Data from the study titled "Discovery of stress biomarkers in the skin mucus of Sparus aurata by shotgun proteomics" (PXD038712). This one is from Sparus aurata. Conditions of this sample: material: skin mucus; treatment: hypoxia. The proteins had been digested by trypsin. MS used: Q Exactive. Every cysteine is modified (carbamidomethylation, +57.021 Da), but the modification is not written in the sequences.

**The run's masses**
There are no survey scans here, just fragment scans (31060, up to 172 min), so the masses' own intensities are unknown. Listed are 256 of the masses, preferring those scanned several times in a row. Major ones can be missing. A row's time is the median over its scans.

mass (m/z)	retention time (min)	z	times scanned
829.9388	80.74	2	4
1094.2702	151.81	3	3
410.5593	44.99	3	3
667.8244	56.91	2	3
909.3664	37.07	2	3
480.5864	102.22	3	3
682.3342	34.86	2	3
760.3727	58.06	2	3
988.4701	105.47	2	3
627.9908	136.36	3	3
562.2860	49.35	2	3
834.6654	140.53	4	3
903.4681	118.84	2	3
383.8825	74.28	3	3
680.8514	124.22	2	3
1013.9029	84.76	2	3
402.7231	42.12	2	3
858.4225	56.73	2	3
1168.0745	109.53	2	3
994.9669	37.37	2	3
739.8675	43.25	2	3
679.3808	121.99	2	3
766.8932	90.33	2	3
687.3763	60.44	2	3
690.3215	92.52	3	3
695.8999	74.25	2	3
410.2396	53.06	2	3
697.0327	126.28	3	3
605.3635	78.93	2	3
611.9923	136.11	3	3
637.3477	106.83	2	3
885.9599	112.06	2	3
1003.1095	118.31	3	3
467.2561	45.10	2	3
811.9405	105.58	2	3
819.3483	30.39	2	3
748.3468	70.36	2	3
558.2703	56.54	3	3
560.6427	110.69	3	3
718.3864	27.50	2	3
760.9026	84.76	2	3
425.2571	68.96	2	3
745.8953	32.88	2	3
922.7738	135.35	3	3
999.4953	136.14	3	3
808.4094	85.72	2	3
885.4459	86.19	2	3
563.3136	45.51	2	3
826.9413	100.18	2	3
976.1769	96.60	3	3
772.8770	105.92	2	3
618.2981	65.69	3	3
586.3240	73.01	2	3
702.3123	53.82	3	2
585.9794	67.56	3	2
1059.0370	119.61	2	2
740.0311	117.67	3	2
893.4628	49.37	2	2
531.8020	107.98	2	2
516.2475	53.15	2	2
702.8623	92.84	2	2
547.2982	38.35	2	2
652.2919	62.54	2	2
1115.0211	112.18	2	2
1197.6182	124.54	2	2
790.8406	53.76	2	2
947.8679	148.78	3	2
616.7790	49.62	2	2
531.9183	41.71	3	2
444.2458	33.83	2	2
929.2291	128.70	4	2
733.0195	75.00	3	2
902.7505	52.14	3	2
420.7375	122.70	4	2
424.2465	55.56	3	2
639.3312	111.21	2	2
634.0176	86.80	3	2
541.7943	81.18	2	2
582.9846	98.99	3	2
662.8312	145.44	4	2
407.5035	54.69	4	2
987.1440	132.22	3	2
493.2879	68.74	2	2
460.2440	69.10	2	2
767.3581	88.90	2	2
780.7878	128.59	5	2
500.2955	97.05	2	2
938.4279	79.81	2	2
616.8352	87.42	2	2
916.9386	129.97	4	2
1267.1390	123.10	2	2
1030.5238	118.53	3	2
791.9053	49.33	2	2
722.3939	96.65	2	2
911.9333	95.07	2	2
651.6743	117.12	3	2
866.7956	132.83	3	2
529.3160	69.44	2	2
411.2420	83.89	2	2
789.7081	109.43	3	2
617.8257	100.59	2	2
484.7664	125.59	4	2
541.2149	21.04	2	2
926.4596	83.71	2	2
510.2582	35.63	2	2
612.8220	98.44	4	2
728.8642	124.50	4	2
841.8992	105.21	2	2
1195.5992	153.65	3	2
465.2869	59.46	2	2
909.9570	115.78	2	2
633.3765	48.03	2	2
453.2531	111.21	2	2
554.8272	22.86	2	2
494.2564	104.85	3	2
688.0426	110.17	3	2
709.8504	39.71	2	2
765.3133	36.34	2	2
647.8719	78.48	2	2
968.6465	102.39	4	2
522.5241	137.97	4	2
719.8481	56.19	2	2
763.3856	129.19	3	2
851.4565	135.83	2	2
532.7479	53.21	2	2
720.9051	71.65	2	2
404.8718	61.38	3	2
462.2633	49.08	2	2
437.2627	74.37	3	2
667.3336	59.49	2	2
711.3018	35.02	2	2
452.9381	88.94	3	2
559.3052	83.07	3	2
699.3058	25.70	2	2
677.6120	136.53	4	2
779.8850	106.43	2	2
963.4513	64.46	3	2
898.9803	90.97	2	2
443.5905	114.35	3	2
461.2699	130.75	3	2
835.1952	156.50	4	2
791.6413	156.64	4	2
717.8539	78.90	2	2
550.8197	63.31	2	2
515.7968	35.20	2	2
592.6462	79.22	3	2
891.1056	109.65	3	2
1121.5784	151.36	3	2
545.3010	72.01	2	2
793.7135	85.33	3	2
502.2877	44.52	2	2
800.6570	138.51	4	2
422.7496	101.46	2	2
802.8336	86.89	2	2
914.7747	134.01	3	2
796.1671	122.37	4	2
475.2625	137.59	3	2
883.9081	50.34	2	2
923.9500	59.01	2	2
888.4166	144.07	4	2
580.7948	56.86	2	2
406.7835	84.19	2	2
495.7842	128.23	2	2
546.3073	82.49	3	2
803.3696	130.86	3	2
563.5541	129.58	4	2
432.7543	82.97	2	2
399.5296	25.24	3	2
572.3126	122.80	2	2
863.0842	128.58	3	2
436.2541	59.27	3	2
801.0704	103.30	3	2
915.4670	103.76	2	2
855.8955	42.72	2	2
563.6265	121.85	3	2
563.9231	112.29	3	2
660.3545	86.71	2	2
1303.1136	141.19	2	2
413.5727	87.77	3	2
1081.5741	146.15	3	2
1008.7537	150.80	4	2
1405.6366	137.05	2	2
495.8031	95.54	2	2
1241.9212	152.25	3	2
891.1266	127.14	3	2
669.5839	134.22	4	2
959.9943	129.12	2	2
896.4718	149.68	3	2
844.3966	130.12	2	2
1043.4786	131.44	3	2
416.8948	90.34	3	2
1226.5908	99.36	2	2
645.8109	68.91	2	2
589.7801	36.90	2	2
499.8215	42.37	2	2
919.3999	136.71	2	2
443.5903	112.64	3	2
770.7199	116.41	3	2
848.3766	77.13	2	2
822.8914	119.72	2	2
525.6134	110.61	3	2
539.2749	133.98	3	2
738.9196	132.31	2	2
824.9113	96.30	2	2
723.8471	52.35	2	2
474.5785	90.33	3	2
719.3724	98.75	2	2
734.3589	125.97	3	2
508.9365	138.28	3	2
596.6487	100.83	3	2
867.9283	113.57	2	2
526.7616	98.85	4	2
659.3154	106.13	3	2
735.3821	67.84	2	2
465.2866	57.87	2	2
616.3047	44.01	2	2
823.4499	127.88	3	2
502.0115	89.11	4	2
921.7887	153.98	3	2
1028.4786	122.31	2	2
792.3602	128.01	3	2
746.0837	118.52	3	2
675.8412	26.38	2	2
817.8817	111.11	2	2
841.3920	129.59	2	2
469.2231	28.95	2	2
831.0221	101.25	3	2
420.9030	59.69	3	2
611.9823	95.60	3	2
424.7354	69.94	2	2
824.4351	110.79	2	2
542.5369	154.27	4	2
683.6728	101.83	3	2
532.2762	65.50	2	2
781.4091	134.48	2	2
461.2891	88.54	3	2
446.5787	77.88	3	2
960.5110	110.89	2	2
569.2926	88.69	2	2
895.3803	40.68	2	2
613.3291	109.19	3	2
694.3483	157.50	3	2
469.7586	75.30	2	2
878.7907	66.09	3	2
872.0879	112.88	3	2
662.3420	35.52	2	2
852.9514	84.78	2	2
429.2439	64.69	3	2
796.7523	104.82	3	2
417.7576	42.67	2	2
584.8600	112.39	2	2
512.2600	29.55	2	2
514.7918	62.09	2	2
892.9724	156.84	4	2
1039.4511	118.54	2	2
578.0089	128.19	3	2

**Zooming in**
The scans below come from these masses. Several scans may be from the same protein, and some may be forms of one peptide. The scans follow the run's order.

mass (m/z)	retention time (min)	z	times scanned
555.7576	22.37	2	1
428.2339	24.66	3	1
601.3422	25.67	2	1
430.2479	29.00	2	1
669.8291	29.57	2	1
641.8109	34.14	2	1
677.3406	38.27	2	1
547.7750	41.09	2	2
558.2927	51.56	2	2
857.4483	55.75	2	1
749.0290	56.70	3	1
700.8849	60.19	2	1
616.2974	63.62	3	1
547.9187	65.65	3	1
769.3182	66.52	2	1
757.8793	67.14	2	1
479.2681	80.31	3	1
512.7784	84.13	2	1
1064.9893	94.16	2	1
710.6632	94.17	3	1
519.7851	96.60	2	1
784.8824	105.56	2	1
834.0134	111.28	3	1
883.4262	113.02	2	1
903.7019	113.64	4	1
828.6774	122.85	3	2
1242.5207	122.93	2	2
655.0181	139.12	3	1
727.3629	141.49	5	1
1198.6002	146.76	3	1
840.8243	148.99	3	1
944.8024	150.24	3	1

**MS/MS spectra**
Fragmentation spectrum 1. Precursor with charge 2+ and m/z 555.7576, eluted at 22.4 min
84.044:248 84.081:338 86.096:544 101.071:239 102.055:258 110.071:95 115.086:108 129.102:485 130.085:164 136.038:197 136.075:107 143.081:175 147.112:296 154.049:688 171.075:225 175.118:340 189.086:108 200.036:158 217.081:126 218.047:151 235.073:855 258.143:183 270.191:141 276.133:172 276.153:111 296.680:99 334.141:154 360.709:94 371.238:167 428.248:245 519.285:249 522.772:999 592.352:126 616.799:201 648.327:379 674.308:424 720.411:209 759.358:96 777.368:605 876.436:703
Proposed peptide: SM(ox)VEEGSSLR
Estimated confidence: firm
Other candidates: none
Protein: Plectin b (LOC115567390, A0A671WSJ2)
Marked peaks: 84.044 -> immonium E-18 | 86.096 -> immonium L/I | 102.055 -> immonium E | 171.075 -> b2-64 | 175.118 -> y1 | 235.073 -> b2 | 270.191 -> y2-18 | 334.141 -> b3 | 519.285 -> y5 | 648.327 -> y6 | 759.358 -> y7-18 | 777.368 -> y7 | 876.436 -> y8

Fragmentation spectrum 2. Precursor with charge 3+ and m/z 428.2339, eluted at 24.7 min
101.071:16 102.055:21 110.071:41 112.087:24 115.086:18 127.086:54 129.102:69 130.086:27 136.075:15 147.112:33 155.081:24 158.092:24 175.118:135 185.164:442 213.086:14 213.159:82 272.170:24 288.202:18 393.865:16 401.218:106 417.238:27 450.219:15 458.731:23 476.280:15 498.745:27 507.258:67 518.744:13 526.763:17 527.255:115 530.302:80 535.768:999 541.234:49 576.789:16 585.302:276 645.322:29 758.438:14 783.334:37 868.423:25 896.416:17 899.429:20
Proposed peptide: LVGPDRDQNIR
Estimated confidence: firm
Other candidates: none
Protein: Cell cycle associated protein 1b (CAPRIN1, A0A671X9Y5)
Marked peaks: 101.071 -> immonium Q | 112.087 -> immonium R-17 | 127.086 -> int GP-28 | 155.081 -> int GP | 158.092 -> y1-17 | 175.118 -> y1 | 185.164 -> a2 | 213.086 -> int PD | 213.159 -> b2 | 288.202 -> y2 | 401.218 -> y6(2+) | 450.219 -> y7-17(2+) | 458.731 -> y7(2+) | 498.745 -> y8-17(2+) | 507.258 -> y8(2+) | 526.763 -> y9-18(2+) | 527.255 -> y9-17(2+) | 530.302 -> y4 | 535.768 -> y9(2+) | 576.789 -> y10-17(2+) | 585.302 -> y10(2+) | 645.322 -> y5 | 899.429 -> y7-17

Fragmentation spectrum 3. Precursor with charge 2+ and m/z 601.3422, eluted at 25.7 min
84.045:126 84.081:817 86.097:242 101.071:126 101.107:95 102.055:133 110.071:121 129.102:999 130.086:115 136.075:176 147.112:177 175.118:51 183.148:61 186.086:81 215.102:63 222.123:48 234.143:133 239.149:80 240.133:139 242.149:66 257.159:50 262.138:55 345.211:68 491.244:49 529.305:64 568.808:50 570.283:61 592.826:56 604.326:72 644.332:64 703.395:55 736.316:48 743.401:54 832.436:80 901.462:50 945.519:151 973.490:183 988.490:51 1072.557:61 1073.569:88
Proposed peptide: KQIEVLQESK
Estimated confidence: firm
Other candidates: none
Protein: Tubulin-specific chaperone A (TBCA, A0A671V0R4)
Marked peaks: 84.045 -> immonium E-18 | 84.081 -> immonium K-17 | 86.097 -> immonium L/I | 101.071 -> immonium Q | 101.107 -> a1 | 102.055 -> immonium E | 129.102 -> y1-18 | 130.086 -> y1-17 | 147.112 -> y1 | 234.143 -> y2 | 239.149 -> b2-18 | 240.133 -> b2-17 | 257.159 -> b2 | 491.244 -> y4 | 592.826 -> p-17(2+) | 604.326 -> y5 | 703.395 -> y6 | 832.436 -> y7 | 945.519 -> y8 | 1073.569 -> y9

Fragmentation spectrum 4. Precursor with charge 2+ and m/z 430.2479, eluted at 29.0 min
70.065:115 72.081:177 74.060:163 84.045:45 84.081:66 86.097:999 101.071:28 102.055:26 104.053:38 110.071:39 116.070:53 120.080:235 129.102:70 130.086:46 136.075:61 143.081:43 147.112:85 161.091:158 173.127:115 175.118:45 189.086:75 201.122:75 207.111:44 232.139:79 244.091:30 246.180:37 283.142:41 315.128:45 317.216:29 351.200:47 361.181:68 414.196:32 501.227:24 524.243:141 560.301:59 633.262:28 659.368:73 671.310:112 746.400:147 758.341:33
Proposed peptide: LSVNEAVK
Estimated confidence: firm
Other candidates: none
Protein: Plectin b (LOC115567390, A0A671WSJ2)
Marked peaks: 72.081 -> immonium V | 84.045 -> immonium E-18 | 84.081 -> immonium K-17 | 86.097 -> immonium L/I | 102.055 -> immonium E | 129.102 -> y1-18 | 130.086 -> y1-17 | 147.112 -> y1 | 173.127 -> a2 | 201.122 -> b2 | 244.091 -> int NE | 246.180 -> y2 | 315.128 -> int NEA | 317.216 -> y3 | 414.196 -> int VNEA | 560.301 -> y5 | 659.368 -> y6 | 746.400 -> y7

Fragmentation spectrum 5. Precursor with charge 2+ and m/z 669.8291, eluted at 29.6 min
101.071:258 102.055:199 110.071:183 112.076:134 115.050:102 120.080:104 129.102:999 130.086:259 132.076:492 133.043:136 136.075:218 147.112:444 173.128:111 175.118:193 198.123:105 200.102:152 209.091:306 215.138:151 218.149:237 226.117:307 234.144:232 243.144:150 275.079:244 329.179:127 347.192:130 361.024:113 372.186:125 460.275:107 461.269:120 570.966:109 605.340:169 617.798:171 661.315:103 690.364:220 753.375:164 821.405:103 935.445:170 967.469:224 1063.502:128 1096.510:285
Proposed peptide: NKEDVYENLSK
Estimated confidence: firm
Other candidates: none
Protein: protein-tyrosine-phosphatase (PTPN6, A0A671WLW3)
Marked peaks: 102.055 -> immonium E | 129.102 -> y1-18 | 130.086 -> y1-17 | 136.075 -> immonium Y | 147.112 -> y1 | 226.117 -> b2-17 | 234.144 -> y2 | 243.144 -> b2 | 372.186 -> b3 | 461.269 -> y4 | 661.315 -> p-17(2+) | 753.375 -> y6 | 967.469 -> y8 | 1096.510 -> y9

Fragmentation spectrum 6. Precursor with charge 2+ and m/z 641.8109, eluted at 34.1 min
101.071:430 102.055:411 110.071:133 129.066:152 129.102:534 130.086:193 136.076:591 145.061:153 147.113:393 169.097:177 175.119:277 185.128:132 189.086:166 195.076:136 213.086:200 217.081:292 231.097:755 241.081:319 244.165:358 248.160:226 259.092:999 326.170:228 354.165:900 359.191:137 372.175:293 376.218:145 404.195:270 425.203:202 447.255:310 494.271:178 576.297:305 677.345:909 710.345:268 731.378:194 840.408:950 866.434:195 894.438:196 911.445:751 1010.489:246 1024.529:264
Proposed peptide: EELAYTEAQTK
Estimated confidence: firm
Other candidates: none
Protein: Plectin b (LOC115567390, A0A671WSJ2)
Marked peaks: 101.071 -> immonium Q | 102.055 -> a1 | 129.102 -> y1-18 | 130.086 -> y1-17 | 136.076 -> immonium Y | 147.113 -> y1 | 185.128 -> int LA | 231.097 -> a2 | 241.081 -> b2-18 | 248.160 -> y2 | 259.092 -> b2 | 354.165 -> b3-18 | 359.191 -> y3-17 | 372.175 -> b3 | 376.218 -> y3 | 425.203 -> b4-18 | 447.255 -> y4 | 576.297 -> y5 | 677.345 -> y6 | 840.408 -> y7 | 911.445 -> y8 | 1024.529 -> y9

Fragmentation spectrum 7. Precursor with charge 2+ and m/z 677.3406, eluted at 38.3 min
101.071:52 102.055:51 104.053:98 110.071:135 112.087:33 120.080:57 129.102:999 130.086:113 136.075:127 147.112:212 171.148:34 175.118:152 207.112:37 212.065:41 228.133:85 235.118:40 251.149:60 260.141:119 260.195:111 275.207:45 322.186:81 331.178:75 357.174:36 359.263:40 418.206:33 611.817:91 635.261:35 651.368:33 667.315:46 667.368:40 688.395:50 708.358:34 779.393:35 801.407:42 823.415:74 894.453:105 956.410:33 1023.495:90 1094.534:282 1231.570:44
Proposed peptide: MKAEAGDEYVLK
Estimated confidence: firm
Other candidates: none
Protein: Tubulin-specific chaperone A (TBCA, A0A671V0R4)
Marked peaks: 102.055 -> immonium E | 104.053 -> immonium M | 129.102 -> y1-18 | 130.086 -> y1-17 | 136.075 -> immonium Y | 147.112 -> y1 | 260.141 -> b2 | 260.195 -> y2 | 331.178 -> b3 | 359.263 -> y3 | 611.817 -> y11(2+) | 651.368 -> y5 | 823.415 -> y7 | 894.453 -> y8 | 1023.495 -> y9 | 1094.534 -> y10

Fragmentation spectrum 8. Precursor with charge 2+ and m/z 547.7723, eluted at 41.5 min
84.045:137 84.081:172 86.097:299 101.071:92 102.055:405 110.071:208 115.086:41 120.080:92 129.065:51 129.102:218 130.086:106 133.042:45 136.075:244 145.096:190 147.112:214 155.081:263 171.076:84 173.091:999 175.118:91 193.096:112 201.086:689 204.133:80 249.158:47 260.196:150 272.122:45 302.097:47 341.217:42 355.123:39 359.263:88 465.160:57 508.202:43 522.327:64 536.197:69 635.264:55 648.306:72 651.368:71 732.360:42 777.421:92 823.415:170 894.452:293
Relative to scan 7, this peptide measures about 259.14 Da lighter. The peaks in common include scan 7's y1, y2, y3, y5, y7 and y8.
Proposed peptide: AEAGDEYVLK
Estimated confidence: firm
Other candidates: none
Protein: Tubulin-specific chaperone A (TBCA, A0A671V0R4)
Marked peaks: 84.045 -> immonium E-18 | 84.081 -> immonium K-17 | 86.097 -> immonium L/I | 101.071 -> int AG-28 | 102.055 -> immonium E | 129.065 -> int AG | 129.102 -> y1-18 | 130.086 -> y1-17 | 136.075 -> immonium Y | 147.112 -> y1 | 173.091 -> a2 | 201.086 -> b2 | 260.196 -> y2 | 272.122 -> b3 | 302.097 -> int GDE | 359.263 -> y3 | 465.160 -> int GDEY | 522.327 -> y4 | 651.368 -> y5 | 823.415 -> y7 | 894.452 -> y8

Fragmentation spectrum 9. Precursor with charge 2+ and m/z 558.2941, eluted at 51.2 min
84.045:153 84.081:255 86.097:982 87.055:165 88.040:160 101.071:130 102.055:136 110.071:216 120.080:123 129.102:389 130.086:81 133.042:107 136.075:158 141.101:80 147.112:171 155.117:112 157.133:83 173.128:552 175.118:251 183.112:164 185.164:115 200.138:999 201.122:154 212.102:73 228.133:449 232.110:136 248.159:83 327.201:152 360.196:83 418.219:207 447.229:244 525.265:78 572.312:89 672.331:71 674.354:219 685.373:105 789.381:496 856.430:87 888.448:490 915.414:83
Proposed peptide: NLVDNISGQR
Estimated confidence: firm
Other candidates: none
Protein: Plectin b (LOC115567390, A0A671WSJ2)
Marked peaks: 84.045 -> immonium Q-17 | 86.097 -> immonium L/I | 87.055 -> a1 | 88.040 -> immonium D | 101.071 -> immonium Q | 173.128 -> int IS-28 | 175.118 -> y1 | 183.112 -> int IS-18 | 200.138 -> a2 | 201.122 -> int IS | 228.133 -> b2 | 327.201 -> b3 | 360.196 -> y3 | 447.229 -> y4 | 674.354 -> y6 | 789.381 -> y7 | 888.448 -> y8

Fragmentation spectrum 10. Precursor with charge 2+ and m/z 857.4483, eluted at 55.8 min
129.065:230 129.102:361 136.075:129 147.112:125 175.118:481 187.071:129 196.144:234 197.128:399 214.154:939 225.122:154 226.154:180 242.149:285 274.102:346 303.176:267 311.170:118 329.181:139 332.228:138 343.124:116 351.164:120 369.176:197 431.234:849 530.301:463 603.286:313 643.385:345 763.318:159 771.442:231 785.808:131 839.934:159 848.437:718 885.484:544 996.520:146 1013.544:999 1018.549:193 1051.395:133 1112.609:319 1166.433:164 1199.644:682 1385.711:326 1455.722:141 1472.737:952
Proposed peptide: QISGESVQNQLVQQR
Estimated confidence: firm
Other candidates: none
Protein: VPS35 endosomal protein-sorting factor-like (VPS35L, A0A671TX63)
Marked peaks: 175.118 -> y1 | 187.071 -> int GE | 214.154 -> a2 | 225.122 -> b2-17 | 242.149 -> b2 | 274.102 -> int SGE | 303.176 -> y2 | 311.170 -> b3-18 | 329.181 -> b3 | 369.176 -> b4-17 | 431.234 -> y3 | 530.301 -> y4 | 643.385 -> y5 | 771.442 -> y6 | 848.437 -> p-18(2+) | 885.484 -> y7 | 996.520 -> y8-17 | 1013.544 -> y8 | 1112.609 -> y9 | 1199.644 -> y10 | 1385.711 -> y12 | 1455.722 -> y13-17 | 1472.737 -> y13

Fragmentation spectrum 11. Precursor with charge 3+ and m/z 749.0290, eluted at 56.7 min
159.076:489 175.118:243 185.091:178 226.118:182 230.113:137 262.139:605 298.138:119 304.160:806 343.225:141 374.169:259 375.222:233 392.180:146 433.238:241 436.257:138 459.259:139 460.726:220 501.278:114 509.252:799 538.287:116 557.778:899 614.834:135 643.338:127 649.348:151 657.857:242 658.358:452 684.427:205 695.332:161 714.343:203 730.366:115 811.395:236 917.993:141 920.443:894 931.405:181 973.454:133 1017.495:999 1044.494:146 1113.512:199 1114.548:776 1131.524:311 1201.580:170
Proposed peptide: SAAGDSGGKAELSPPPQYIDER
Estimated confidence: good
Other candidates: none
Protein: threonine--tRNA ligase (TARS1, A0A671XGP8)
Marked peaks: 159.076 -> b2 | 175.118 -> y1 | 185.091 -> int SP | 226.118 -> int PQ | 230.113 -> b3 | 304.160 -> y2 | 392.180 -> int YID | 460.726 -> y7(2+) | 509.252 -> y8(2+) | 557.778 -> y9(2+) | 695.332 -> y5 | 714.343 -> int PPQYID | 920.443 -> y7 | 931.405 -> b11 | 1017.495 -> y8 | 1044.494 -> b12 | 1113.512 -> b13-18 | 1114.548 -> y9 | 1131.524 -> b13 | 1201.580 -> y10

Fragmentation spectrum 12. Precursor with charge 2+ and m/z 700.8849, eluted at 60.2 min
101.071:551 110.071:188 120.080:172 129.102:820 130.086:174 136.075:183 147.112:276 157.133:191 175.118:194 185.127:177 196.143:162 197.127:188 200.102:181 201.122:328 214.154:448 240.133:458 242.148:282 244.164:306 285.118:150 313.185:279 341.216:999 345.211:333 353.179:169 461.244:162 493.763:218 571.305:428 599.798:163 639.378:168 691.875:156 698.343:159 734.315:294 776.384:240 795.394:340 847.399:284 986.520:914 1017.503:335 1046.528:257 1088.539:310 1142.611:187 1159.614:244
Proposed peptide: QIISSSTLPEPTK
Estimated confidence: good
Other candidates: none
Protein: Alpha and gamma adaptin binding protein (AAGAB, A0A671VKG0)
Marked peaks: 101.071 -> a1 | 129.102 -> y1-18 | 130.086 -> y1-17 | 147.112 -> y1 | 214.154 -> a2 | 242.148 -> b2 | 345.211 -> y3 | 571.305 -> y5 | 691.875 -> p-18(2+) | 1046.528 -> y10 | 1159.614 -> y11
Looks chimeric with: LAQAGLLAEEEEK [z=2] - 185.127 -> b2 | 313.185 -> b3 | 734.315 -> y6 | 847.399 -> y7 | 1017.503 -> y9 | 1088.539 -> y10

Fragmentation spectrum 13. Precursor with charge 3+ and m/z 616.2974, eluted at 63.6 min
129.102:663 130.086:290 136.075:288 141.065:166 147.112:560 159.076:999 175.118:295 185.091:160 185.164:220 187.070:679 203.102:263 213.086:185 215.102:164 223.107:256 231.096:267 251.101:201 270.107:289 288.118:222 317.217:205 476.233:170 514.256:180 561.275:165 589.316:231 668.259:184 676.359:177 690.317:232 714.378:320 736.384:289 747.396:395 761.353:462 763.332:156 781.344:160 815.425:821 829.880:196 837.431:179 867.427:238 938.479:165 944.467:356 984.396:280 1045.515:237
Proposed peptide: NAEHESLQTTFIEAEK
Estimated confidence: firm
Other candidates: none
Protein: Huntingtin-interacting protein 1-related protein (HIP1R, A0A671UVC0)
Marked peaks: 129.102 -> y1-18 | 130.086 -> y1-17 | 147.112 -> y1 | 476.233 -> y4 | 589.316 -> y5 | 668.259 -> b6 | 736.384 -> y6 | 763.332 -> b7-18 | 781.344 -> b7 | 837.431 -> y7 | 938.479 -> y8

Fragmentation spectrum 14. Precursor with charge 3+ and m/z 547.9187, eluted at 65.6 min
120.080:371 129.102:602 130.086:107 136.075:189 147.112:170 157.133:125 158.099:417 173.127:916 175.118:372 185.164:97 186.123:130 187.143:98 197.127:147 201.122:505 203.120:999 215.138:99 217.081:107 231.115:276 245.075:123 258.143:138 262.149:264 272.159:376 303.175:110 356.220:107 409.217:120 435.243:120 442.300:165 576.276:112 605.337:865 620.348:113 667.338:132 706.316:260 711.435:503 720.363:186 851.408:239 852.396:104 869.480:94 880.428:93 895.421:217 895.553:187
Proposed peptide: MVMEDGKMDPVAYR
Estimated confidence: firm
Other candidates: none
Protein: Glutamine--tRNA ligase (QARS1, A0A671WX03)
Marked peaks: 136.075 -> immonium Y | 175.118 -> y1 | 203.120 -> a2 | 231.115 -> b2 | 303.175 -> y5(2+) | 409.217 -> y3 | 576.276 -> y10(2+) | 605.337 -> y5 | 706.316 -> y12(2+) | 720.363 -> y6 | 851.408 -> y7

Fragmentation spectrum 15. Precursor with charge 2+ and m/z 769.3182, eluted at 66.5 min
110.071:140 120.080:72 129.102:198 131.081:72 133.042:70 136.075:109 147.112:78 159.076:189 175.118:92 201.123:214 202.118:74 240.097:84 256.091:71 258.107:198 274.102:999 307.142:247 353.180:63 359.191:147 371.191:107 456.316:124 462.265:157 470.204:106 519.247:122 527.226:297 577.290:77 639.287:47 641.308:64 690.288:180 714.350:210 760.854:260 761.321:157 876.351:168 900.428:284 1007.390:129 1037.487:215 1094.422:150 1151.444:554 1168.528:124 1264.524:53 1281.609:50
Proposed peptide: TGDIGSMDAYGYCK
Estimated confidence: firm
Other candidates: none
Protein: Medium-chain acyl-CoA ligase ACSF2, mitochondrial (ACSF2, A0A671YHJ5)
Marked peaks: 129.102 -> y1-18 | 131.081 -> a2 | 133.042 -> immonium C(cam) | 136.075 -> immonium Y | 147.112 -> y1 | 159.076 -> b2 | 256.091 -> b3-18 | 274.102 -> b3 | 307.142 -> y2 | 470.204 -> y3 | 527.226 -> y4 | 690.288 -> y5 | 761.321 -> y6 | 876.351 -> y7 | 1007.390 -> y8 | 1094.422 -> y9 | 1151.444 -> y10 | 1264.524 -> y11
Looks chimeric with: EQIMHWHDSLSR [z=2] - 175.118 -> y1 | 258.107 -> b2 | 371.191 -> b3 | 462.265 -> y4 | 577.290 -> y5 | 639.287 -> b5 | 714.350 -> y6 | 900.428 -> y7 | 1037.487 -> y8 | 1168.528 -> y9 | 1281.609 -> y10

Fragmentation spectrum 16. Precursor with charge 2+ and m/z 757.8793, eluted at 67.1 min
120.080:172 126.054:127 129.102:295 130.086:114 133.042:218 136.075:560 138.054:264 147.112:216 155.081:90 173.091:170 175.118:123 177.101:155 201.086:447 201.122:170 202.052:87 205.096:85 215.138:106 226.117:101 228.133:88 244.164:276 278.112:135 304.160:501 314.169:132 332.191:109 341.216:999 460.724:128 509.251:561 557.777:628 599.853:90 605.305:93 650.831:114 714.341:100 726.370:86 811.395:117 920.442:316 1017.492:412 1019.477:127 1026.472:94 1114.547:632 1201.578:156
Compared with scan 11, this peptide measures about 730.32 Da lighter. Shared peaks include scan 11's y2, y7, y7(2+), y8, y8(2+), y9, y9(2+) and y10. Moved by the same mass: that scan's b11 to 201.086 (b2 here), b12 to 314.169 (b3 here).
Proposed peptide: AELSPPPQYIDER
Estimated confidence: firm
Other candidates: none
Protein: threonine--tRNA ligase (TARS1, A0A671XGP8)
Marked peaks: 136.075 -> immonium Y | 173.091 -> a2 | 175.118 -> y1 | 201.086 -> b2 | 201.122 -> int LS | 226.117 -> int PQ | 304.160 -> y2 | 314.169 -> b3 | 460.724 -> y7(2+) | 509.251 -> y8(2+) | 557.777 -> y9(2+) | 714.341 -> int PPQYID | 920.442 -> y7 | 1017.492 -> y8 | 1114.547 -> y9 | 1201.578 -> y10

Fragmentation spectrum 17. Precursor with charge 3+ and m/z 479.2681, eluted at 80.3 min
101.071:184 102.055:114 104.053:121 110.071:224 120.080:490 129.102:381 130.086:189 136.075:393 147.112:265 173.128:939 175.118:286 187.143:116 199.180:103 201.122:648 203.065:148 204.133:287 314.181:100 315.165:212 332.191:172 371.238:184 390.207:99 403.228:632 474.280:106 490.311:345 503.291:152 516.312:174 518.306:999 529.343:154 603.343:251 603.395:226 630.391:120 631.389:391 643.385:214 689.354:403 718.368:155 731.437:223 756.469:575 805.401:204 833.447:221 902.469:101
Proposed peptide: RLTFLSDSIAQGK
Estimated confidence: firm
Other candidates: none
Protein: Glutamine--tRNA ligase (QARS1, A0A671WX03)
Marked peaks: 101.071 -> immonium Q | 120.080 -> immonium F | 129.102 -> y1-18 | 130.086 -> y1-17 | 147.112 -> y1 | 173.128 -> int LS-28 | 201.122 -> int LS | 203.065 -> int SD | 204.133 -> y2 | 314.181 -> y3-18 | 315.165 -> y3-17 | 332.191 -> y3 | 371.238 -> b3 | 403.228 -> y4 | 490.311 -> a4 | 516.312 -> y5 | 518.306 -> b4 | 603.343 -> y6 | 603.395 -> a5 | 631.389 -> b5 | 718.368 -> y7 | 805.401 -> y8 | 833.447 -> b7 | 902.469 -> b8-18

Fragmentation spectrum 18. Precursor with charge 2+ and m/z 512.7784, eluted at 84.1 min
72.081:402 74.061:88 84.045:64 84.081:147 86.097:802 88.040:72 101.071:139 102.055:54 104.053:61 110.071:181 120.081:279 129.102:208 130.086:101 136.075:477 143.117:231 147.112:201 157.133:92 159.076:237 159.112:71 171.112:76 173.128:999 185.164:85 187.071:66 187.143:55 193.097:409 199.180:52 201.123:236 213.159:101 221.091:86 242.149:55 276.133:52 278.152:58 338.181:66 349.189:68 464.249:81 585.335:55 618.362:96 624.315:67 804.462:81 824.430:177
Proposed peptide: TVSLFQAMK
Estimated confidence: firm
Other candidates: none
Protein: Plectin b (LOC115567390, A0A671WSJ2)
Marked peaks: 72.081 -> immonium V | 74.061 -> a1 | 84.045 -> immonium Q-17 | 84.081 -> immonium K-17 | 86.097 -> immonium L/I | 101.071 -> immonium Q | 104.053 -> immonium M | 120.081 -> immonium F | 129.102 -> y1-18 | 130.086 -> y1-17 | 147.112 -> y1 | 173.128 -> a2 | 201.123 -> b2 | 276.133 -> int FQ | 278.152 -> y2 | 349.189 -> y3 | 624.315 -> y5 | 824.430 -> y7

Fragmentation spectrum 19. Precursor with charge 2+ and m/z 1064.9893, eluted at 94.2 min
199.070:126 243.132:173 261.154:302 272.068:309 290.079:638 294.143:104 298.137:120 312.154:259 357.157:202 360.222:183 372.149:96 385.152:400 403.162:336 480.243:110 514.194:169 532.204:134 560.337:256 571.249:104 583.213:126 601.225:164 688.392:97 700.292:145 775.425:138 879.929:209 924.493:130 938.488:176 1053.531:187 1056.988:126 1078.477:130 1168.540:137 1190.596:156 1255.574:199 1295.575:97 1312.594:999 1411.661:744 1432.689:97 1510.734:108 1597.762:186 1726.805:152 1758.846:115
Proposed peptide: ECIESVVGSDDYSQSLVNK
Estimated confidence: firm
Other candidates: none
Protein: Dynein light chain Tctex-type 1 (DYNLT3, A0A671Z065)
Marked peaks: 243.132 -> int IE | 261.154 -> y2 | 272.068 -> b2-18 | 290.079 -> b2 | 360.222 -> y3 | 385.152 -> b3-18 | 403.162 -> b3 | 514.194 -> b4-18 | 532.204 -> b4 | 560.337 -> y5 | 601.225 -> b5-18 | 688.392 -> y6 | 700.292 -> b6-18 | 775.425 -> y7 | 938.488 -> y8 | 1168.540 -> y10 | 1255.574 -> y11 | 1295.575 -> y12-17 | 1312.594 -> y12 | 1411.661 -> y13 | 1510.734 -> y14 | 1597.762 -> y15 | 1726.805 -> y16

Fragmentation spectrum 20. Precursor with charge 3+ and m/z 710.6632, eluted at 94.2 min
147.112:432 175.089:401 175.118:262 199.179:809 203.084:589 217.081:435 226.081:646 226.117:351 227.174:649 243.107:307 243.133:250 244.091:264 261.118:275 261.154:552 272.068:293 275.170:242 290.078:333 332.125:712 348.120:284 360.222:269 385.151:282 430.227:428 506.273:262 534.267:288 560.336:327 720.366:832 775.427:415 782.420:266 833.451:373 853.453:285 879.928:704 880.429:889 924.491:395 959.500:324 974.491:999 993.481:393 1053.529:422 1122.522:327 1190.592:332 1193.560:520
Proposed peptide: ECIESVVGSDDYSQSLVNK isolated at M+1
Estimated confidence: good
Other candidates: none
Protein: Dynein light chain Tctex-type 1 (DYNLT3, A0A671Z065)
Marked peaks: 147.112 -> y1 | 261.154 -> y2 | 272.068 -> b2-18 | 290.078 -> b2 | 360.222 -> y3 | 385.151 -> b3-18 | 560.336 -> y5 | 775.427 -> y7

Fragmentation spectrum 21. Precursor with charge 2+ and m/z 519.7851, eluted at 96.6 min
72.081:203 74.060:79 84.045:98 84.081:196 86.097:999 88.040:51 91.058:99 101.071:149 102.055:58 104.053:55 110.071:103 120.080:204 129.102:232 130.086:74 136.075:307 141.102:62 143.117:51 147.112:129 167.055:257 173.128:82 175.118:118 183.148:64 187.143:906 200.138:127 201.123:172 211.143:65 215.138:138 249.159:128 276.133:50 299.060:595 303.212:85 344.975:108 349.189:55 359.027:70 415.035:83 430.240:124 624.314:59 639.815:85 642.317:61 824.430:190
Proposed peptide: TISLFQAMK
Estimated confidence: firm
Other candidates: none
Protein: Plectin b (LOC115567390, A0A671WSJ2)
Marked peaks: 74.060 -> a1 | 84.045 -> immonium Q-17 | 84.081 -> immonium K-17 | 86.097 -> immonium L/I | 101.071 -> immonium Q | 104.053 -> immonium M | 120.080 -> immonium F | 129.102 -> y1-18 | 130.086 -> y1-17 | 147.112 -> y1 | 173.128 -> int IS-28 | 187.143 -> a2 | 201.123 -> int IS | 215.138 -> b2 | 276.133 -> int FQ | 349.189 -> y3 | 624.314 -> y5 | 824.430 -> y7

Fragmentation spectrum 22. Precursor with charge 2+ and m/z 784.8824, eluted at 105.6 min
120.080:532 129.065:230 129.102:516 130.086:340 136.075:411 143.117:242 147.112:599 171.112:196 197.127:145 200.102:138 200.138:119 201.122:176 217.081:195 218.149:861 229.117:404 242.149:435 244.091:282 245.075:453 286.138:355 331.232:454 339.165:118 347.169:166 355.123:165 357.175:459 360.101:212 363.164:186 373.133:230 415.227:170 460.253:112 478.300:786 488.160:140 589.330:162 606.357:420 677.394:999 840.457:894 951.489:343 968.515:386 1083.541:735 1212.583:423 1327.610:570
Proposed peptide: AGLDEDQYAQFLAK
Estimated confidence: firm
Other candidates: none
Protein: Zgc:101858 (zgc:101858, A0A671XMP5)
Marked peaks: 120.080 -> immonium F | 129.065 -> b2 | 129.102 -> y1-18 | 130.086 -> y1-17 | 136.075 -> immonium Y | 143.117 -> int GL-28 | 147.112 -> y1 | 171.112 -> int GL | 200.102 -> int AQ | 200.138 -> y2-18 | 201.122 -> y2-17 | 217.081 -> int DE-28 | 218.149 -> y2 | 229.117 -> int LD | 242.149 -> b3 | 244.091 -> int DQ | 245.075 -> int DE | 286.138 -> int GLD | 331.232 -> y3 | 339.165 -> b4-18 | 347.169 -> int AQF | 355.123 -> int EDQ-18 | 357.175 -> b4 | 360.101 -> int DED | 363.164 -> int QYA | 373.133 -> int EDQ | 460.253 -> int AQFL | 478.300 -> y4 | 488.160 -> int DEDQ | 589.330 -> y5-17 | 606.357 -> y5 | 677.394 -> y6 | 840.457 -> y7 | 951.489 -> y8-17 | 968.515 -> y8 | 1083.541 -> y9 | 1212.583 -> y10 | 1327.610 -> y11

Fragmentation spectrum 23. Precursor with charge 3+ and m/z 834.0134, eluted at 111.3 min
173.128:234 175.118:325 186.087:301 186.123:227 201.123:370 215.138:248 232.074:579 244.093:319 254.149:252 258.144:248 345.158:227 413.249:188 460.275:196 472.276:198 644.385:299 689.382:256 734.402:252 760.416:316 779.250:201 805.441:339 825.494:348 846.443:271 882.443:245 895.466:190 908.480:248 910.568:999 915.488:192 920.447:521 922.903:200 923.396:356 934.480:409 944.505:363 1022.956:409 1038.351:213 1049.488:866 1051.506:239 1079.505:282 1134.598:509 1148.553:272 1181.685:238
Proposed peptide: NADM(ox)SEDMQQDAVECATQALEK
Estimated confidence: good
Other candidates: none
Protein: Dynein light chain (dynll1, A0A671YLY3)
Marked peaks: 186.087 -> b2 | 258.144 -> y2-18 | 460.275 -> y4 | 689.382 -> y6 | 760.416 -> y7 | 779.250 -> b7 | 920.447 -> y8 | 1038.351 -> b9 | 1049.488 -> y9 | 1148.553 -> y10

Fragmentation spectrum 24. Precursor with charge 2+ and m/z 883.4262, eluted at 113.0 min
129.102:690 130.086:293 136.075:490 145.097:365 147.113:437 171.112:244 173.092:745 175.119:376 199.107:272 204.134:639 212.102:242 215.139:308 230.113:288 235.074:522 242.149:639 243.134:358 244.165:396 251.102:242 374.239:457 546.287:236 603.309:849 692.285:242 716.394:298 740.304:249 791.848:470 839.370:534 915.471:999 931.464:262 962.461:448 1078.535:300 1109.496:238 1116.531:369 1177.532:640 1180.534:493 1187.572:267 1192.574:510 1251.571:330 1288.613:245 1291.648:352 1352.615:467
Proposed peptide: TAIQTAAM(ox)DMLGGDGIGK
Estimated confidence: firm
Other candidates: none
Protein: Hydroxysteroid dehydrogenase-like protein 2 (HSDL2, A0A671W370)
Marked peaks: 129.102 -> y1-18 | 130.086 -> y1-17 | 145.097 -> a2 | 147.113 -> y1 | 173.092 -> b2 | 204.134 -> y2 | 374.239 -> y4 | 546.287 -> y6 | 603.309 -> y7 | 716.394 -> y8 | 962.461 -> y10 | 1109.496 -> y11 | 1116.531 -> y12-64 | 1180.534 -> y12 | 1187.572 -> y13-64 | 1251.571 -> y13 | 1288.613 -> y14-64 | 1352.615 -> y14
Looks chimeric with: MGHGDEIVLADANFPTSSICACGPK [z=3] - 244.165 -> y2 | 692.285 -> y6 | 740.304 -> b7 | 839.370 -> b8 | 1177.532 -> y11

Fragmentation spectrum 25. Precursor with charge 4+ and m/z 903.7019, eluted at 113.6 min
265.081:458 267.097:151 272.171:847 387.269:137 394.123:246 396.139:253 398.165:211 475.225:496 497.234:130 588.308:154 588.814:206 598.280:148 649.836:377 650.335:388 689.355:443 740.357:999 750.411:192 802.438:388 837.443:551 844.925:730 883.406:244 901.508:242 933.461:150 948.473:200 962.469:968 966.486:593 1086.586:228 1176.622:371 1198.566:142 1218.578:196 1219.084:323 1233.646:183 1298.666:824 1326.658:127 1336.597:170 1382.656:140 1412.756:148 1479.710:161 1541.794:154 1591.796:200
Proposed peptide: KMEQHGATPAFKPPSSSAAPPSSSGPIESTFDVIR
Estimated confidence: good
Other candidates: none
Protein: Hydroxysteroid dehydrogenase-like protein 2 (HSDL2, A0A671W370)
Marked peaks: 387.269 -> y3 | 588.814 -> y10(2+) | 750.411 -> y6 | 837.443 -> y7 | 844.925 -> y16(2+) | 883.406 -> b8 | 948.473 -> y8-18 | 962.469 -> b19(2+) | 966.486 -> y8 | 1176.622 -> y10 | 1198.566 -> b11 | 1218.578 -> b25(2+) | 1219.084 -> b25(2+) iso1 | 1233.646 -> y11 | 1298.666 -> a12 | 1326.658 -> b12 | 1591.796 -> y15

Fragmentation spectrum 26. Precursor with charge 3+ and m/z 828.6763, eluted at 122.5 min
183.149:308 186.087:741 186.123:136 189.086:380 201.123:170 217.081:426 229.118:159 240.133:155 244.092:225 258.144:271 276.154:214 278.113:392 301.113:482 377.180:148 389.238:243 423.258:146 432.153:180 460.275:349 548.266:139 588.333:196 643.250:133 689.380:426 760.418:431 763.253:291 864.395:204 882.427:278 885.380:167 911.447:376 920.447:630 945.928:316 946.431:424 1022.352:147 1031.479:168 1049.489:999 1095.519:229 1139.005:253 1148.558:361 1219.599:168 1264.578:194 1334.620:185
Relative to scan 23, this peptide measures about 16.01 Da lighter. The peaks in common include that scan's b2, y4, y6, y7, y8, y9 and y10. Moved by the same mass: that scan's b7 to 763.253, b9 to 1022.352.
Proposed peptide: NADMSEDMQQDAVECATQALEK
Estimated confidence: good
Other candidates: none
Protein: Dynein light chain (dynll1, A0A671YLY3)
Marked peaks: 186.087 -> b2 | 189.086 -> int SE-28 | 201.123 -> int VE-28 | 217.081 -> int SE | 229.118 -> int VE | 244.092 -> int QD | 258.144 -> y2-18 | 276.154 -> y2 | 301.113 -> b3 | 389.238 -> y3 | 432.153 -> b4 | 460.275 -> y4 | 588.333 -> y5 | 689.380 -> y6 | 760.418 -> y7 | 763.253 -> b7 | 920.447 -> y8 | 1022.352 -> b9 | 1031.479 -> y9-18 | 1049.489 -> y9 | 1148.558 -> y10 | 1219.599 -> y11 | 1334.620 -> y12

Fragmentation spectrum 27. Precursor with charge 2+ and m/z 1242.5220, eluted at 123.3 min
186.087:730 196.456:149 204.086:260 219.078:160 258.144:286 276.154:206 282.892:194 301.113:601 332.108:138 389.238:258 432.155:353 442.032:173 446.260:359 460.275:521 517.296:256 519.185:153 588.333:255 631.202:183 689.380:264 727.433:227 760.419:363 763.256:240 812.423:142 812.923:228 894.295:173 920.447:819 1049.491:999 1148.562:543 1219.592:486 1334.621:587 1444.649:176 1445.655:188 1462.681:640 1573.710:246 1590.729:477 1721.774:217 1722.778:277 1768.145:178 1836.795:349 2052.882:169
Same neutral mass as scan 26, in a different charge state. The peaks in common include scan 26's y5, y6, y7, y8, y9, y10, y11 and y12.
Proposed peptide: NADMSEDMQQDAVECATQALEK
Estimated confidence: firm
Other candidates: none
Protein: Dynein light chain (dynll1, A0A671YLY3)
Marked peaks: 186.087 -> b2 | 219.078 -> int MS | 258.144 -> y2-18 | 276.154 -> y2 | 301.113 -> b3 | 332.108 -> int SED | 389.238 -> y3 | 432.155 -> b4 | 460.275 -> y4 | 519.185 -> b5 | 588.333 -> y5 | 631.202 -> b6-17 | 689.380 -> y6 | 760.419 -> y7 | 763.256 -> b7 | 894.295 -> b8 | 920.447 -> y8 | 1049.491 -> y9 | 1148.562 -> y10 | 1219.592 -> y11 | 1334.621 -> y12 | 1445.655 -> y13-17 | 1462.681 -> y13 | 1573.710 -> y14-17 | 1590.729 -> y14 | 1721.774 -> y15 | 1722.778 -> y15 iso1 | 1836.795 -> y16 | 2052.882 -> y18

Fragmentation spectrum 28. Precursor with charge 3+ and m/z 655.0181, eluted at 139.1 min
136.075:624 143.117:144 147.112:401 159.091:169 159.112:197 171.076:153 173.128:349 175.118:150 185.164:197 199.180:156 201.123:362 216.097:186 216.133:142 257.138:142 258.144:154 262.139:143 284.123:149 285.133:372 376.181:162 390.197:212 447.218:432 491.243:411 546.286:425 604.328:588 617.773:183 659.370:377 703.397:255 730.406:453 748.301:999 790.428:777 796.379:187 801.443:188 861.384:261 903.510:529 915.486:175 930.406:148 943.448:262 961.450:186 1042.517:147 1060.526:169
Proposed peptide: ESLSKPGDFVLSVLTNEK
Estimated confidence: good
Other candidates: none
Protein: protein-tyrosine-phosphatase (PTPN6, A0A671WLW3)
Marked peaks: 147.112 -> y1 | 258.144 -> y2-18 | 390.197 -> y3 | 491.243 -> y4 | 604.328 -> y5 | 703.397 -> y6 | 790.428 -> y7 | 796.379 -> b8-18 | 903.510 -> y8 | 943.448 -> b9-18 | 961.450 -> b9 | 1042.517 -> b10-18 | 1060.526 -> b10
Looks chimeric with: HFSGFGDISTNAAIVANDK [z=3] - 262.139 -> y2 | 285.133 -> b2 | 376.181 -> y3 | 447.218 -> y4 | 546.286 -> y5 | 659.370 -> y6 | 730.406 -> y7 | 748.301 -> b7 | 801.443 -> y8 | 861.384 -> b8 | 915.486 -> y9

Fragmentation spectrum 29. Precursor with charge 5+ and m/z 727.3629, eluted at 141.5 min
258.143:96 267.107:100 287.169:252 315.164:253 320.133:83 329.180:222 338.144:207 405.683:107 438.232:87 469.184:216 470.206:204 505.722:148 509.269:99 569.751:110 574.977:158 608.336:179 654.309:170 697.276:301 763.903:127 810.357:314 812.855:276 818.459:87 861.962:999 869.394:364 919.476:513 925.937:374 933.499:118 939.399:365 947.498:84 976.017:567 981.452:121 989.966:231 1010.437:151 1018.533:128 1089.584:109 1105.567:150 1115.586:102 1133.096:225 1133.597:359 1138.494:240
Proposed peptide: EHAMPMLEAQMVSGGIIDPVNSHRVPIDVAYQK
Estimated confidence: firm
Other candidates: none
Protein: Plectin b (LOC115567390, A0A671WSJ2)
Marked peaks: 258.143 -> y2-17 | 267.107 -> b2 | 315.164 -> int SGGI | 320.133 -> b3-18 | 338.144 -> b3 | 405.683 -> b7(2+) | 438.232 -> y3 | 469.184 -> b4 | 470.206 -> b8(2+) | 505.722 -> b9(2+) | 509.269 -> y4 | 569.751 -> b10(2+) | 574.977 -> y15(3+) | 608.336 -> y5 | 697.276 -> b6 | 763.903 -> y13(2+) | 810.357 -> b7 | 861.962 -> y15(2+) | 919.476 -> y16(2+) | 933.499 -> y8 | 939.399 -> b8 | 976.017 -> y17(2+) | 1010.437 -> b9 | 1089.584 -> y20(2+) | 1133.096 -> y21(2+) | 1133.597 -> y21(2+) iso1 | 1138.494 -> b10

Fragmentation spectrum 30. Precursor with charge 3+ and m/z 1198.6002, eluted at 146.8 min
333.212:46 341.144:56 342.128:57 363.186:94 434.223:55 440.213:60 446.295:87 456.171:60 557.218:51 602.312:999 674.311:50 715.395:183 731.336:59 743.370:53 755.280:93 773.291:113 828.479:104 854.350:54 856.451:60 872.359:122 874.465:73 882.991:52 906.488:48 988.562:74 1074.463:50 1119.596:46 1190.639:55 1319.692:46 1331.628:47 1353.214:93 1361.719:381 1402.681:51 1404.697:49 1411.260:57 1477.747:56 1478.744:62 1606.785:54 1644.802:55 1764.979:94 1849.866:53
Proposed peptide: NPEDTSEVPNGFLSDINPHSLQTISGALVDISVK
Estimated confidence: good
Other candidates: none
Protein: Glutamine--tRNA ligase (QARS1, A0A671WX03)
Marked peaks: 333.212 -> y3 | 341.144 -> b3 | 342.128 -> int PED | 440.213 -> int EVPN | 446.295 -> y4 | 456.171 -> b4 | 557.218 -> b5 | 755.280 -> b7-18 | 773.291 -> b7 | 854.350 -> b8-18 | 872.359 -> b8 | 882.991 -> y17(2+) | 988.562 -> y10 | 1353.214 -> y26-17(2+) | 1361.719 -> y26(2+) | 1411.260 -> y27(2+) | 1764.979 -> y17

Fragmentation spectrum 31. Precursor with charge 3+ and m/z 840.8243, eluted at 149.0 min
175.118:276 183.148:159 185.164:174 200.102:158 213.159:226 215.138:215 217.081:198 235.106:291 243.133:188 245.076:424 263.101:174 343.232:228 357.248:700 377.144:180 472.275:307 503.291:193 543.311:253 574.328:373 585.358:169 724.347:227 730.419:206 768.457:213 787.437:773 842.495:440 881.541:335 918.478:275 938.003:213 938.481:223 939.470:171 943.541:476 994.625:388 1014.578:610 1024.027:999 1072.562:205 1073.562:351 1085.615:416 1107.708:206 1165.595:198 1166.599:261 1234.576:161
Proposed peptide: KITPGTGIILLEAQAATGSILDPIK
Estimated confidence: firm
Other candidates: none
Protein: Plectin b (LOC115567390, A0A671WSJ2)
Marked peaks: 343.232 -> b3 | 357.248 -> y3 | 472.275 -> y4 | 543.311 -> y11(2+) | 585.358 -> y5 | 768.457 -> b8 | 842.495 -> y8 | 881.541 -> b9 | 943.541 -> y9 | 994.625 -> b10 | 1014.578 -> y10 | 1085.615 -> y11 | 1107.708 -> b11
Looks chimeric with: DELGASAILTISLDNSMGGVATQVR [z=3] - 175.118 -> y1 | 245.076 -> b2 | 503.291 -> y4 | 574.328 -> y5 | 730.419 -> y7 | 787.437 -> y8 | 918.478 -> y9 | 1234.576 -> y12

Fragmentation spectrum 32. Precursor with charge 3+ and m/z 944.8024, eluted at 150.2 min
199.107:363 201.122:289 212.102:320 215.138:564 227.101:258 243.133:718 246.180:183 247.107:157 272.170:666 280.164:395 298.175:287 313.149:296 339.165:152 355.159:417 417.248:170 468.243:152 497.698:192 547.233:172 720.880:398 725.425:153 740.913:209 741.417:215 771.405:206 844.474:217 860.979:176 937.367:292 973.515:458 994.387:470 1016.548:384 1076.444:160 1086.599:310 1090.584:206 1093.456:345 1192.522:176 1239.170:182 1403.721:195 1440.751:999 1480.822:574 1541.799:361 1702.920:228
Proposed peptide: QYEEACGVGVVVTPEQIEEAVEAVVK
Estimated confidence: good
Other candidates: none
Protein: Glutamine--tRNA ligase (QARS1, A0A671WX03)
Marked peaks: 246.180 -> y2 | 280.164 -> int VTP-18 | 298.175 -> int VTP | 355.159 -> int PEQ | 468.243 -> int PEQI | 720.880 -> y13(2+) | 771.405 -> y14(2+) | 844.474 -> y8 | 937.367 -> b8 | 973.515 -> y9 | 994.387 -> b9 | 1086.599 -> y10 | 1093.456 -> b10 | 1192.522 -> b11 | 1440.751 -> y13 | 1541.799 -> y14

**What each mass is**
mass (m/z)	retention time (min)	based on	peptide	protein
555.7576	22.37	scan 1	SM(ox)VEEGSSLR	Plectin b (A0A671WSJ2)
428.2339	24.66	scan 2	LVGPDRDQNIR	CAPRIN1
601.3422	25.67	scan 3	KQIEVLQESK	TBCA
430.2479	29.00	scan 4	LSVNEAVK	Plectin b (A0A671WSJ2)
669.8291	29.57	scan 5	NKEDVYENLSK	PTPN6
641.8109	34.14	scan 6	EELAYTEAQTK	Plectin b (A0A671WSJ2)
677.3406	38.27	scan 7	MKAEAGDEYVLK	TBCA
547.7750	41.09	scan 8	AEAGDEYVLK	TBCA
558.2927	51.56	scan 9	NLVDNISGQR	Plectin b (A0A671WSJ2)
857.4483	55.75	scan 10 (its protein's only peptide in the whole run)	QISGESVQNQLVQQR	VPS35L (rests on one peptide)
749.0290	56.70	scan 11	SAAGDSGGKAELSPPPQYIDER	TARS1
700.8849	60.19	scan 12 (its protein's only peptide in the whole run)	QIISSSTLPEPTK	AAGAB (rests on one peptide)
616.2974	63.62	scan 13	NAEHESLQTTFIEAEK	HIP1R
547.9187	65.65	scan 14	MVMEDGKMDPVAYR	QARS1
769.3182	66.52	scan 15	TGDIGSMDAYGYCK	ACSF2
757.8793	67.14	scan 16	AELSPPPQYIDER	TARS1
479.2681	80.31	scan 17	RLTFLSDSIAQGK	QARS1
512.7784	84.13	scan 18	TVSLFQAMK	Plectin b (A0A671WSJ2)
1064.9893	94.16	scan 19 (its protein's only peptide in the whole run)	ECIESVVGSDDYSQSLVNK	DYNLT3 (rests on one peptide)
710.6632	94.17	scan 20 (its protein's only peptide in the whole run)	ECIESVVGSDDYSQSLVNK isolated at M+1	DYNLT3 (rests on one peptide)
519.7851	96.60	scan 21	TISLFQAMK	Plectin b (A0A671WSJ2)
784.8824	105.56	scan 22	AGLDEDQYAQFLAK	Zgc:101858 (A0A671XMP5)
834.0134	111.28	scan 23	NADM(ox)SEDMQQDAVECATQALEK	dynll1
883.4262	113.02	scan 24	TAIQTAAM(ox)DMLGGDGIGK	HSDL2
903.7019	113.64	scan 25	KMEQHGATPAFKPPSSSAAPPSSSGPIESTFDVIR	HSDL2
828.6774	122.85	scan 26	NADMSEDMQQDAVECATQALEK	dynll1
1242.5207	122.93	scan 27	NADMSEDMQQDAVECATQALEK	dynll1
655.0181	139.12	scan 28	ESLSKPGDFVLSVLTNEK	PTPN6
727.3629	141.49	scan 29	EHAMPMLEAQMVSGGIIDPVNSHRVPIDVAYQK	Plectin b (A0A671WSJ2)
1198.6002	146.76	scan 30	NPEDTSEVPNGFLSDINPHSLQTISGALVDISVK	QARS1
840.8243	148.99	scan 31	KITPGTGIILLEAQAATGSILDPIK	Plectin b (A0A671WSJ2)
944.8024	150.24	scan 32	QYEEACGVGVVVTPEQIEEAVEAVVK	QARS1

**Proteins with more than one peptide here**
- Scans 1, 4, 6, 9, 18, 21, 29 and 31: 8 peptides of Plectin b (LOC115567390, A0A671WSJ2). These scans cover residues 2765-2789, 2793-2800, 3157-3165, 3265-3275, 3503-3535, 4059-4067, 4343-4352 and 4495-4504 of its 4581 residues.
- Scans 3, 7 and 8: 3 peptides of Tubulin-specific chaperone A (TBCA, A0A671V0R4). These scans cover residues 40-61 of its 108 residues.
- Scans 5 and 28: 2 peptides of protein-tyrosine-phosphatase (PTPN6, A0A671WLW3). These scans cover residues 137-154 and 552-562 of its 582 residues.
- Scans 11 and 16: 2 peptides of threonine--tRNA ligase (TARS1, A0A671XGP8). These scans cover residues 34-55 of its 722 residues.
- Scans 14, 17, 30 and 32: 4 peptides of Glutamine--tRNA ligase (QARS1, A0A671WX03). These scans cover residues 67-79, 105-130, 405-418 and 699-732 of its 774 residues.
- Scans 24 and 25: 2 peptides of Hydroxysteroid dehydrogenase-like protein 2 (HSDL2, A0A671W370). These scans cover residues 220-237 and 305-339 of its 440 residues.